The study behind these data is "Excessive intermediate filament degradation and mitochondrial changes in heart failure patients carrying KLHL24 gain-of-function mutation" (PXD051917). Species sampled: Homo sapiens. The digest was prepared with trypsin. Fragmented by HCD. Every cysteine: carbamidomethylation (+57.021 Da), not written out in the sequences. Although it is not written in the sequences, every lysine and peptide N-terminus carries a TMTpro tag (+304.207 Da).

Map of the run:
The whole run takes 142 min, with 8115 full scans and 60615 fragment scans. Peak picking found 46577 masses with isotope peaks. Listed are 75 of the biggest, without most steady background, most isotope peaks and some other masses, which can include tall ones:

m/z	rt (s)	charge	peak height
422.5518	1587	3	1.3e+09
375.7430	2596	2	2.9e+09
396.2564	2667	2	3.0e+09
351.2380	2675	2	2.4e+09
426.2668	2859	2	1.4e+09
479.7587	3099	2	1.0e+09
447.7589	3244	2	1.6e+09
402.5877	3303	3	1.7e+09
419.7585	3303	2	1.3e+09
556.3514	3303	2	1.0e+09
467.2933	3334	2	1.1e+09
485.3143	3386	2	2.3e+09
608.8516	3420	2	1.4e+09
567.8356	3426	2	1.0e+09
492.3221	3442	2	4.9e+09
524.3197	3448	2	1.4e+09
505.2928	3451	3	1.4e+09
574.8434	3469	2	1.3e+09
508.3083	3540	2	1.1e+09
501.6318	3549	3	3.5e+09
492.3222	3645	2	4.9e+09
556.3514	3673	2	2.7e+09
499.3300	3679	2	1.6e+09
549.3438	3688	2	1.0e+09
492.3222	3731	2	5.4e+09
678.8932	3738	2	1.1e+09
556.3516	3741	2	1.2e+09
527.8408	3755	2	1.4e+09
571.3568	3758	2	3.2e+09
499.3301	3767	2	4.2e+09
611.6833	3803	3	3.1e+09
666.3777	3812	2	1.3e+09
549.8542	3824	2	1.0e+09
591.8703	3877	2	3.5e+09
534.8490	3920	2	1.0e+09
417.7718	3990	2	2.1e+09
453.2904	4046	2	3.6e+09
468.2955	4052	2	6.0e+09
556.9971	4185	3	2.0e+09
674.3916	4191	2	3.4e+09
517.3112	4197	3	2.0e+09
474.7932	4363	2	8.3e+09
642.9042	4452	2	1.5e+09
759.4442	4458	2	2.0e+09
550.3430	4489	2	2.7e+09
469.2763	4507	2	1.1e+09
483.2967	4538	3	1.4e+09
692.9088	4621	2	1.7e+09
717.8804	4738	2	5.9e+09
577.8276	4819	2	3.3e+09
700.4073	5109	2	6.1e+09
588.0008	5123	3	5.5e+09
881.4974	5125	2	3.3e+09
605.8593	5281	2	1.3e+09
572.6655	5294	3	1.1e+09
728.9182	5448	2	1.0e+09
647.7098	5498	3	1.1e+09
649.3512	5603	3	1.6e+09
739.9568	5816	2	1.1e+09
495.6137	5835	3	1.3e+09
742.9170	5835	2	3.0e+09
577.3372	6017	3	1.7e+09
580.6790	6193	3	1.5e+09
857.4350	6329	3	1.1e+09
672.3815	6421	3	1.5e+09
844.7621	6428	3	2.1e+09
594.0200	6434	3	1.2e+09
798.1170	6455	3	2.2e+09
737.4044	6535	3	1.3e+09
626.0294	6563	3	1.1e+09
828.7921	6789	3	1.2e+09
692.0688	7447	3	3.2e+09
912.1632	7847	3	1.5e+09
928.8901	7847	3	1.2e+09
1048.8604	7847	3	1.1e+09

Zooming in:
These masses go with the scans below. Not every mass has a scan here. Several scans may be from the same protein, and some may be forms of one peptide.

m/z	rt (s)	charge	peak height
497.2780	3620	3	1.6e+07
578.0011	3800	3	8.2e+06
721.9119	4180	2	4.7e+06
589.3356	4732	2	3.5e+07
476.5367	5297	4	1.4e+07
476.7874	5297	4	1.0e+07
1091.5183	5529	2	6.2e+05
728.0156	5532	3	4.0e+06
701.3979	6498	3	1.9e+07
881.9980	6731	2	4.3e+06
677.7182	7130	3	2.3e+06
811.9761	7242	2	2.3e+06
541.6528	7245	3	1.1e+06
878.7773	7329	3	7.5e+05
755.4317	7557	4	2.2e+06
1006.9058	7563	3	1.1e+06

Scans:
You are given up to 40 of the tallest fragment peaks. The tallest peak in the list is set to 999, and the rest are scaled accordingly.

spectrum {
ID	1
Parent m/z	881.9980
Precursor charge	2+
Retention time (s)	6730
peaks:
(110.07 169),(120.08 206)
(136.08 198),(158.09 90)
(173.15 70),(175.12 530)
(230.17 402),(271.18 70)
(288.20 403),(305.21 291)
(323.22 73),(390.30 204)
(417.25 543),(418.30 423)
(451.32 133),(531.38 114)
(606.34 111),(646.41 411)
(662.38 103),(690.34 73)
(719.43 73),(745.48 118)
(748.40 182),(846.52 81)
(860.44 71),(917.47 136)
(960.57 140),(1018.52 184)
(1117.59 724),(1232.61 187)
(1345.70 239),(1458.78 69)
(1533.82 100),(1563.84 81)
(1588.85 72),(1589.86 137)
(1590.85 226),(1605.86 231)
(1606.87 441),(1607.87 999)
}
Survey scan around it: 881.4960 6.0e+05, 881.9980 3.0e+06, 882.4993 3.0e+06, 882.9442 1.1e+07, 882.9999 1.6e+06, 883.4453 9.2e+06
Candidate peptides:
* LLDVTGGLGTDELR [99%]
Protein: Ribosomal biogenesis protein LAS1L (LAS1L, Q9Y4W2)
Fragment matches:
  175.12 y1
  288.20 y2
  417.25 y3
  690.34 y6
  860.44 y8
  917.47 y9
  1018.52 y10
  1117.59 y11
  1232.61 y12
  1345.70 y13
  418.30 b1
  531.38 b2
  646.41 b3
  745.48 b4
  846.52 b5
  960.57 b7
  158.09 y1-NH3
  271.18 y2-NH3
  390.30 a1
  305.21 whole tag

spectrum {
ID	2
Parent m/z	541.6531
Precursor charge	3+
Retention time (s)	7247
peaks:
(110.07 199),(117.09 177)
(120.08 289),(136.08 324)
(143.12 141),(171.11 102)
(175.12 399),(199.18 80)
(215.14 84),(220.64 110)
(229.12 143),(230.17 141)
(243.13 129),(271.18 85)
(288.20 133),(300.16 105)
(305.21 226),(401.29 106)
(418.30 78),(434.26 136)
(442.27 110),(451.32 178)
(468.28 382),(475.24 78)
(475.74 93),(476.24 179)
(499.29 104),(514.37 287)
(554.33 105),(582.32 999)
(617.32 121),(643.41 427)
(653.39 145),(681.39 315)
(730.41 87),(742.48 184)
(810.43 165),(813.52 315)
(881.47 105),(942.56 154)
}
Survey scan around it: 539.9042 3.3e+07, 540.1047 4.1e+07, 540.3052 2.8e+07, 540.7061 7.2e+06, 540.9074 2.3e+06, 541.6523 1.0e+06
Candidate peptides:
* YNVEAVELLIR [99%]
Protein: CCR4-NOT transcription complex subunit 1 (CNOT1, A5YKK6)
Fragment matches:
  175.12 y1
  288.20 y2
  401.29 y3
  514.37 y4
  643.41 y5
  742.48 y6
  813.52 y7
  942.56 y8
  468.28 b1
  582.32 b2
  681.39 b3
  810.43 b4
  881.47 b5
  271.18 y2-NH3
  554.33 a2
  653.39 a3
  143.12 int. AV-CO
  171.11 int. AV
  215.14 int. EL-CO
  229.12 int. VE
  243.13 int. EL
  300.16 int. VEA
  136.08 Y immonium
  305.21 whole tag

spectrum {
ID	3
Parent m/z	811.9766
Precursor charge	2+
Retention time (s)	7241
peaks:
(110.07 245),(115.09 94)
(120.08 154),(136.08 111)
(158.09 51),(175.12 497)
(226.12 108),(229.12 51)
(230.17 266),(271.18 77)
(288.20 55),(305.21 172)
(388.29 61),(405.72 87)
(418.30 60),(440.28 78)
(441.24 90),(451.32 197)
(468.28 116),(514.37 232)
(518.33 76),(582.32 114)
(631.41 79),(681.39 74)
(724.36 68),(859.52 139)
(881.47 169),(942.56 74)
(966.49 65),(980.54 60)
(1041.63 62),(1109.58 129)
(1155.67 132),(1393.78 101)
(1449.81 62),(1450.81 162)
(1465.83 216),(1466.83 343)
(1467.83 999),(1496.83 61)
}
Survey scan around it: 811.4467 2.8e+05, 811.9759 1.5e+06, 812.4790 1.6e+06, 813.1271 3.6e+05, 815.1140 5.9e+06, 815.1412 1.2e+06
The same neutral mass as scan 2, in a different charge state and at about the same time. Recurring here: scan 2's b1, b2, b3, b5, y1, y2, y4 and y8.
Candidate peptides:
* YNVEAVELLIR [99%]
Protein: CCR4-NOT transcription complex subunit 1 (CNOT1, A5YKK6)
Fragment matches:
  175.12 y1
  288.20 y2
  514.37 y4
  942.56 y8
  1041.63 y9
  1155.67 y10
  468.28 b1
  582.32 b2
  681.39 b3
  881.47 b5
  980.54 b6
  1109.58 b7
  158.09 y1-NH3
  271.18 y2-NH3
  440.28 a1
  136.08 Y immonium
  305.21 whole tag

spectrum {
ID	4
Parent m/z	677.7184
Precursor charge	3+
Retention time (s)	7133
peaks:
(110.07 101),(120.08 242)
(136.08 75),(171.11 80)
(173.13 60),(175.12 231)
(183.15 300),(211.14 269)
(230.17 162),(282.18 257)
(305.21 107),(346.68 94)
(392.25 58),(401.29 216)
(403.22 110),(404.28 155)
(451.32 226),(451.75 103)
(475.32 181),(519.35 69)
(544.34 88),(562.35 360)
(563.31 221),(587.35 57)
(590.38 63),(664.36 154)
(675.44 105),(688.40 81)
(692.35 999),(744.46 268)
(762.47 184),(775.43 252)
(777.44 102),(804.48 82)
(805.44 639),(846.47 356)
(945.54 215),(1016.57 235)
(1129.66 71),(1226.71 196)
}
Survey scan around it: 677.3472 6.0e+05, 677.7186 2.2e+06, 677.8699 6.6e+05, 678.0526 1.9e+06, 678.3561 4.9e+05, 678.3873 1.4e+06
Candidate peptides:
* SGNELPLAVASTADLIR [99%]
Protein: Ribosomal biogenesis protein LAS1L (LAS1L, Q9Y4W2)
Fragment matches:
  175.12 y1
  401.29 y3
  587.35 y5
  688.40 y6
  775.43 y7
  846.47 y8
  945.54 y9
  1016.57 y10
  1129.66 y11
  1226.71 y12
  392.25 b1
  563.31 b3
  692.35 b4
  805.44 b5
  664.36 a4
  777.44 a5
  171.11 int. AV
  183.15 int. LP-CO
  211.14 int. LP
  282.18 int. PLA
  305.21 whole tag

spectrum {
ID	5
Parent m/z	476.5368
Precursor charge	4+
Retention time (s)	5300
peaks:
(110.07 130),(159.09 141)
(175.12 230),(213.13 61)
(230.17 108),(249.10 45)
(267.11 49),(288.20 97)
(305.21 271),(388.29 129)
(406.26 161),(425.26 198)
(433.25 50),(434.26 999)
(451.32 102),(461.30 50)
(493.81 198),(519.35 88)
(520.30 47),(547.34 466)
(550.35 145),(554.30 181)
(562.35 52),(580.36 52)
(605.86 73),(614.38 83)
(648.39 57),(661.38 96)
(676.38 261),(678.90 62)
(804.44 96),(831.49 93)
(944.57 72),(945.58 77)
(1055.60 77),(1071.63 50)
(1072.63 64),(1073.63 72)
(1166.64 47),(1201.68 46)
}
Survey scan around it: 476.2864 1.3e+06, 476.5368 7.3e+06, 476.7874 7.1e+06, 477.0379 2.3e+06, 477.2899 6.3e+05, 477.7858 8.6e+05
Candidate peptides:
* EIEQLKEHLR [99%]
Protein: TRIO and F-actin-binding protein (TRIOBP, Q9H2D6)
Fragment matches:
  175.12 y1
  288.20 y2
  425.26 y3
  213.13 y3^2
  554.30 y4
  493.81 y5^2
  550.35 y6^2
  614.38 y7^2
  678.90 y8^2
  434.26 b1
  547.34 b2
  676.38 b3
  804.44 b4
  605.86 y7-NH3^2
  406.26 a1
  519.35 a2
  648.39 a3
  249.10 int. EH-H2O
  267.11 int. EH
  562.35 int. KE
  110.07 H immonium
  305.21 whole tag

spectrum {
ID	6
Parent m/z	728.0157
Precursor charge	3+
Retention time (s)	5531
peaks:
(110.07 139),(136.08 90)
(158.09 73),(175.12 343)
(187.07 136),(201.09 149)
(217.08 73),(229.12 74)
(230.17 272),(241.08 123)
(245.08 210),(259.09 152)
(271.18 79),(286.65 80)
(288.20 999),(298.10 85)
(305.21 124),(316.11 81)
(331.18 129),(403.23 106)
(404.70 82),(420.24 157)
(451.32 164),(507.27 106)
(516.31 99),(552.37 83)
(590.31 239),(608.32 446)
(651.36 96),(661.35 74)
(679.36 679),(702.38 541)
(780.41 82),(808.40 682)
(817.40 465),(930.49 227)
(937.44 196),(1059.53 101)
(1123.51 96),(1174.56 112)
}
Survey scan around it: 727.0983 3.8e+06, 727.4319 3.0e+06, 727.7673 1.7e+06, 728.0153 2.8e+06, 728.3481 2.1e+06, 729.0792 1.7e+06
Candidate peptides:
* DSTAEEADELDGEIDLR [99%]
Protein: TRIO and F-actin-binding protein (TRIOBP, Q9H2D6)
Fragment matches:
  175.12 y1
  288.20 y2
  403.23 y3
  516.31 y4
  702.38 y6
  817.40 y7
  930.49 y8
  1059.53 y9
  1174.56 y10
  420.24 b1
  507.27 b2
  608.32 b3
  679.36 b4
  808.40 b5
  937.44 b6
  1123.51 b8
  158.09 y1-NH3
  271.18 y2-NH3
  590.31 b3-H2O
  661.35 b4-H2O
  651.36 a4
  780.41 a5
  187.07 int. AD
  201.09 int. AE
  217.08 int. DE-CO
  229.12 int. LD
  241.08 int. EE-H2O
  245.08 int. DE
  259.09 int. EE
  298.10 int. EAD-H2O
  316.11 int. EAD
  305.21 whole tag

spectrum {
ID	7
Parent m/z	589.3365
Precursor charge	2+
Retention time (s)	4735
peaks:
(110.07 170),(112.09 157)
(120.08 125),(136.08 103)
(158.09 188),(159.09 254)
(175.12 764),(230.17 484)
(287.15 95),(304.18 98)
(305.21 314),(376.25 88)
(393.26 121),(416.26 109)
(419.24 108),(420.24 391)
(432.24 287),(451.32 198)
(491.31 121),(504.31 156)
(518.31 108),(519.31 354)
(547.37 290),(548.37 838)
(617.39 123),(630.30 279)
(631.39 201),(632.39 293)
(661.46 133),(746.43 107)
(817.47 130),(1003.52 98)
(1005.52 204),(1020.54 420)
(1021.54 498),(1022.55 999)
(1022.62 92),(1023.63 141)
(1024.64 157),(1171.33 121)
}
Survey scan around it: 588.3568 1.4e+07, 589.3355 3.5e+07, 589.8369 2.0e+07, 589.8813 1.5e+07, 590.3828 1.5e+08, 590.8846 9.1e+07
Candidate peptides:
* AQLEAWR [80%]
Protein: TRIO and F-actin-binding protein (TRIOBP, Q9H2D6), if the peptide is right
Fragment matches:
  175.12 y1
  432.24 y3
  376.25 b1
  504.31 b2
  617.39 b3
  746.43 b4
  817.47 b5
  158.09 y1-NH3
  112.09 R-NH3 immonium
  159.09 W immonium
  305.21 whole tag

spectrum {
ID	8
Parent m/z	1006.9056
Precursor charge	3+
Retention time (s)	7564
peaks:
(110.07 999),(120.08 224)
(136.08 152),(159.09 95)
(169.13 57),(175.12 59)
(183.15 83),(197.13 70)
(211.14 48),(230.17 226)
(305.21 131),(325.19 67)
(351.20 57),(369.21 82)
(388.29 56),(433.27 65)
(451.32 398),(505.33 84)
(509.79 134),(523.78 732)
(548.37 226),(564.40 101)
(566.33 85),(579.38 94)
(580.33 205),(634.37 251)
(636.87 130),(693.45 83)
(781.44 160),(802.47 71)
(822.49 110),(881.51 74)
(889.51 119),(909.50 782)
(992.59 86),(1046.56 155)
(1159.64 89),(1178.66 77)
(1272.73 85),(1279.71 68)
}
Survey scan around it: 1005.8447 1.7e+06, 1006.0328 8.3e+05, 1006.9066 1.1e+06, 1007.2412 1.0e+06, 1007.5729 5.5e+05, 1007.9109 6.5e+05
Candidate peptides:
* TVEFQHIIPISAVTGEGIEELK [99%]
Protein: GTP-binding protein 10 (GTPBP10, A4D1E9)
Fragment matches:
  451.32 y1
  564.40 y2
  693.45 y3
  822.49 y4
  992.59 y6
  1178.66 y8
  1279.71 y9
  505.33 b2
  634.37 b3
  781.44 b4
  909.50 b5
  1046.56 b6
  523.78 b6^2
  1159.64 b7
  580.33 b7^2
  1272.73 b8
  636.87 b8^2
  881.51 a5
  183.15 int. IP-CO
  211.14 int. IP
  369.21 int. PISA
  110.07 H immonium
  120.08 F immonium
  305.21 whole tag

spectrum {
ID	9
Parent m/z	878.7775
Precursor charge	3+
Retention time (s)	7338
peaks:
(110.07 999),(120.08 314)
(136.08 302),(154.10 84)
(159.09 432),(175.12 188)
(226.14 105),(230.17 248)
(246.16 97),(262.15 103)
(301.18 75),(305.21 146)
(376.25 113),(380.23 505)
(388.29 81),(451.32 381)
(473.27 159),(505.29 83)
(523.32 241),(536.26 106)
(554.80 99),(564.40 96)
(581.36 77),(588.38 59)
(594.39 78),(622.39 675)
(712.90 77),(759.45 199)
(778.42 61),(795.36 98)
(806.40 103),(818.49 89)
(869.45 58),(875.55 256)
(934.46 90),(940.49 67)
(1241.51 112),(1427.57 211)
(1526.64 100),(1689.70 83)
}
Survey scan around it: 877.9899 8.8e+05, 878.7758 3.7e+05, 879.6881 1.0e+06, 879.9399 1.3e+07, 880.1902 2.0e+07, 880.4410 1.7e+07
Candidate peptides:
* AEWDQVTVYLFCDDHK [90%]
Protein: Ribosomal biogenesis protein LAS1L (LAS1L, Q9Y4W2)
Fragment matches:
  451.32 y1
  588.38 y2
  376.25 b1
  505.29 b2
  806.40 b4
  934.46 b5
  110.07 H immonium
  120.08 F immonium
  136.08 Y immonium
  159.09 W immonium
  305.21 whole tag

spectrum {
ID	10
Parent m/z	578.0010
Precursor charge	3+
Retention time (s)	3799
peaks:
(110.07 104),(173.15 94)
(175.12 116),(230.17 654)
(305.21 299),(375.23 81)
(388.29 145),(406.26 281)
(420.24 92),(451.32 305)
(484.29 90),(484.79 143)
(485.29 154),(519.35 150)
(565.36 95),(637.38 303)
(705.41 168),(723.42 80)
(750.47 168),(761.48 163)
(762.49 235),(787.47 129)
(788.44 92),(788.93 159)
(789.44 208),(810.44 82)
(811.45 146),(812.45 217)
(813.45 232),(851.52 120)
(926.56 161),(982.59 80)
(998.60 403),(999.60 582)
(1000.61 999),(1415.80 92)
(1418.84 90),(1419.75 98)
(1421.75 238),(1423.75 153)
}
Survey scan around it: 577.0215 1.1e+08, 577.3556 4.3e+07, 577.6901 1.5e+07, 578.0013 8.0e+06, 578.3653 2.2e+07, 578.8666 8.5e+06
Candidate peptides:
* KAYQEELSR [90%]
Protein: TRIO and F-actin-binding protein (TRIOBP, Q9H2D6)
Fragment matches:
  175.12 y1
  375.23 y3
  305.21 whole tag

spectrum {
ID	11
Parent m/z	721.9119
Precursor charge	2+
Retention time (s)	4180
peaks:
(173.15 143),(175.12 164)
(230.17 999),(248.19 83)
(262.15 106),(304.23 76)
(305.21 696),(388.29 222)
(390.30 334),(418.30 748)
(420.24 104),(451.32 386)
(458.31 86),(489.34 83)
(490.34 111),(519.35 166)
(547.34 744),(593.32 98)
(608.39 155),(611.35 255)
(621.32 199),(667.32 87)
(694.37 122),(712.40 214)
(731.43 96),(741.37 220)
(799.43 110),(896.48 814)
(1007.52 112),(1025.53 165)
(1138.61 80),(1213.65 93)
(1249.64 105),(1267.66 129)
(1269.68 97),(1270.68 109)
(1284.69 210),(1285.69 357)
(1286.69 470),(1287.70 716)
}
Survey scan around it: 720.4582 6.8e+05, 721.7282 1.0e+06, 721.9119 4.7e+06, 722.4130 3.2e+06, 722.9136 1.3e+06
Candidate peptides:
* LEPSTCK [99%]
Protein: Ribosomal biogenesis protein LAS1L (LAS1L, Q9Y4W2)
Fragment matches:
  451.32 y1
  611.35 y2
  712.40 y3
  799.43 y4
  896.48 y5
  1025.53 y6
  418.30 b1
  547.34 b2
  731.43 b4
  1007.52 y6-H2O
  390.30 a1
  519.35 a2
  305.21 whole tag

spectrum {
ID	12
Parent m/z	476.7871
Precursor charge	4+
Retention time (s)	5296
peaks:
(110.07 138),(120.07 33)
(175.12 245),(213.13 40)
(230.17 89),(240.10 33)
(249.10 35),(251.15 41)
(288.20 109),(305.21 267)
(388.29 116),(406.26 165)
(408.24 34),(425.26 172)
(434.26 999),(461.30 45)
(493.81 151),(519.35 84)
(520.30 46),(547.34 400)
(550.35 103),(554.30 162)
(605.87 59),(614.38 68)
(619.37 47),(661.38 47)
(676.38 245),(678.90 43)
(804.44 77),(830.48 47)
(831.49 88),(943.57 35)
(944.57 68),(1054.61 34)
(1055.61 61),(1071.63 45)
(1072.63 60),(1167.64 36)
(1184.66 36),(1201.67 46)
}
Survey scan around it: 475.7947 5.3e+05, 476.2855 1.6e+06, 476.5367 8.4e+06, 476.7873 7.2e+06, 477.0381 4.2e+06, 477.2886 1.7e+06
Candidate peptides:
* EIEQLKEHLR at M+1 [99%]
Protein: TRIO and F-actin-binding protein (TRIOBP, Q9H2D6)
Fragment matches:
  175.12 y1
  288.20 y2
  425.26 y3
  213.13 y3^2
  554.30 y4
  493.81 y5^2
  550.35 y6^2
  614.38 y7^2
  678.90 y8^2
  434.26 b1
  547.34 b2
  676.38 b3
  804.44 b4
  408.24 y3-NH3
  605.87 y7-NH3^2
  406.26 a1
  519.35 a2
  251.15 int. HL
  110.07 H immonium
  305.21 whole tag

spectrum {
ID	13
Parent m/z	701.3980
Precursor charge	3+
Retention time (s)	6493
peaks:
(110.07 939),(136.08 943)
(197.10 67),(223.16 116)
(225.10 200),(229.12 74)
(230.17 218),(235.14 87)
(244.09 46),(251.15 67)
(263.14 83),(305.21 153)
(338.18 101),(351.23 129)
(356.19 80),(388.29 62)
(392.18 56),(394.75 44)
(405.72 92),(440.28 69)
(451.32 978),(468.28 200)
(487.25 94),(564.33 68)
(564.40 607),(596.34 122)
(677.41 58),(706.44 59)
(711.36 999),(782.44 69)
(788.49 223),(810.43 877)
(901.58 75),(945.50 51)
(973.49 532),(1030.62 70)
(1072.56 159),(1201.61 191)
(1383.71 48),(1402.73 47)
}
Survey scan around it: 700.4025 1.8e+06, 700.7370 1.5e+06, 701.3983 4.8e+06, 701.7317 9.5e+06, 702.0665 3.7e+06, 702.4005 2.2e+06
Candidate peptides:
* YQDVYVELSHIK [99%]
Protein: TRIO and F-actin-binding protein (TRIOBP, Q9H2D6)
Fragment matches:
  451.32 y1
  564.40 y2
  351.23 y3^2
  788.49 y4
  394.75 y4^2
  901.58 y5
  1030.62 y6
  468.28 b1
  596.34 b2
  711.36 b3
  810.43 b4
  973.49 b5
  1072.56 b6
  1201.61 b7
  1383.71 b9-H2O
  440.28 a1
  782.44 a4
  945.50 a5
  197.10 int. SH-CO
  223.16 int. HI-CO
  225.10 int. SH
  229.12 int. VE
  235.14 int. VY-CO
  244.09 int. QD
  251.15 int. HI
  263.14 int. VY
  338.18 int. LSH
  392.18 int. YVE
  110.07 H immonium
  136.08 Y immonium
  305.21 whole tag

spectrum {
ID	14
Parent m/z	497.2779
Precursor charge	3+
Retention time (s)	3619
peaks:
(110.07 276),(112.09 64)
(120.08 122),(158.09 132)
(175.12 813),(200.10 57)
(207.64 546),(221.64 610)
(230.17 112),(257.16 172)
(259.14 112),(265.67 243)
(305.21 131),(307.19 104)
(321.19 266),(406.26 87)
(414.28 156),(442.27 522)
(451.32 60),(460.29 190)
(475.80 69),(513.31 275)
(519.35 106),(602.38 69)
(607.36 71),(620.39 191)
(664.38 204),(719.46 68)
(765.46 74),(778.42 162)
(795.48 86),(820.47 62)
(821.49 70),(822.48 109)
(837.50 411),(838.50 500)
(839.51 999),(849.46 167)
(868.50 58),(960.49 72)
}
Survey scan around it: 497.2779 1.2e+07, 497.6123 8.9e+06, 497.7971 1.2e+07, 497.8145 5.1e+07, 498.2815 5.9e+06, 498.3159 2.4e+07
Candidate peptides:
* HAQANGFSVVR [99%]
Protein: Methionine aminopeptidase 1 (METAP1, P53582)
Fragment matches:
  175.12 y1
  460.29 y4
  607.36 y5
  664.38 y6
  778.42 y7
  849.46 y8
  442.27 b1
  221.64 b1^2
  513.31 b2
  257.16 b2^2
  321.19 b3^2
  158.09 y1-NH3
  960.49 y9-NH3
  414.28 a1
  200.10 int. AQ
  110.07 H immonium
  112.09 R-NH3 immonium
  120.08 F immonium
  305.21 whole tag

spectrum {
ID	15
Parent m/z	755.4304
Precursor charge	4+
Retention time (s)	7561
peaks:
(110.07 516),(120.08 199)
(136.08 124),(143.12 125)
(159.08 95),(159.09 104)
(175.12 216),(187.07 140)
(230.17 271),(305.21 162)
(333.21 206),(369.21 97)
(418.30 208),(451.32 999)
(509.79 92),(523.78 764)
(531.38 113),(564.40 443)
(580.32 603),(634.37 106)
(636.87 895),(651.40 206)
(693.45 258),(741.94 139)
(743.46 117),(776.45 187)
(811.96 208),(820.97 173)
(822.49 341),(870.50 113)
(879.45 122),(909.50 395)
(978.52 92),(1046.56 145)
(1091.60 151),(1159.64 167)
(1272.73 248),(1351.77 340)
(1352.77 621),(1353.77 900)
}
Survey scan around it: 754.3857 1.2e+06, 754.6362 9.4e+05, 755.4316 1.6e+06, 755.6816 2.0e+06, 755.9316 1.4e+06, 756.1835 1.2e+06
Same neutral mass as scan 8, in a different charge state and at about the same time. Recurring here: that scan's b7, b7^2, b8, b8^2, y1, y2, y3 and y4.
Candidate peptides:
* TVEFQHIIPISAVTGEGIEELK [99%]
Protein: GTP-binding protein 10 (GTPBP10, A4D1E9)
Fragment matches:
  451.32 y1
  564.40 y2
  693.45 y3
  822.49 y4
  634.37 b3
  909.50 b5
  1046.56 b6
  523.78 b6^2
  1159.64 b7
  580.32 b7^2
  1272.73 b8
  636.87 b8^2
  741.94 b10^2
  820.97 b12^2
  870.50 b13^2
  1351.77 b9-H2O
  776.45 b11-H2O^2
  811.96 b12-H2O^2
  159.08 int. SA
  187.07 int. GE
  369.21 int. PISA
  110.07 H immonium
  120.08 F immonium
  305.21 whole tag

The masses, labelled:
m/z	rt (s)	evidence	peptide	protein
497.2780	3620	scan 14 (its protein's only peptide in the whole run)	HAQANGFSVVR	METAP1 (rests on one peptide)
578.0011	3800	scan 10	KAYQEELSR	TRIOBP
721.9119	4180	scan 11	LEPSTCK	LAS1L
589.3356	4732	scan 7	AQLEAWR (uncertain)	TRIOBP, if the peptide is right
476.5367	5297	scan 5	EIEQLKEHLR	TRIOBP
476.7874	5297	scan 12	EIEQLKEHLR at M+1	TRIOBP
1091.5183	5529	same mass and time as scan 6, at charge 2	DSTAEEADELDGEIDLR	TRIOBP
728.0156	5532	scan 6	DSTAEEADELDGEIDLR	TRIOBP
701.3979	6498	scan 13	YQDVYVELSHIK	TRIOBP
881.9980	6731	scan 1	LLDVTGGLGTDELR	LAS1L
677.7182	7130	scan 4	SGNELPLAVASTADLIR	LAS1L
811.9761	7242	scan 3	YNVEAVELLIR	CNOT1
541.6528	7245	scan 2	YNVEAVELLIR	CNOT1
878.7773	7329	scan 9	AEWDQVTVYLFCDDHK	LAS1L
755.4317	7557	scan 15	TVEFQHIIPISAVTGEGIEELK	GTPBP10
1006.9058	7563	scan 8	TVEFQHIIPISAVTGEGIEELK	GTPBP10

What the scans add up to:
- Scans 1, 4, 9 and 11: 4 peptides of Ribosomal biogenesis protein LAS1L (LAS1L, Q9Y4W2). These scans cover residues 49-64, 80-96, 99-112 and 685-691 of its 734 residues.
- Scans 5, 6, 10, 12 and 13: 4 peptides of TRIO and F-actin-binding protein (TRIOBP, Q9H2D6). These scans cover residues 1824-1840, 2164-2172, 2321-2332 and 2338-2347 of its 2365 residues. Scan 7 may belong here too.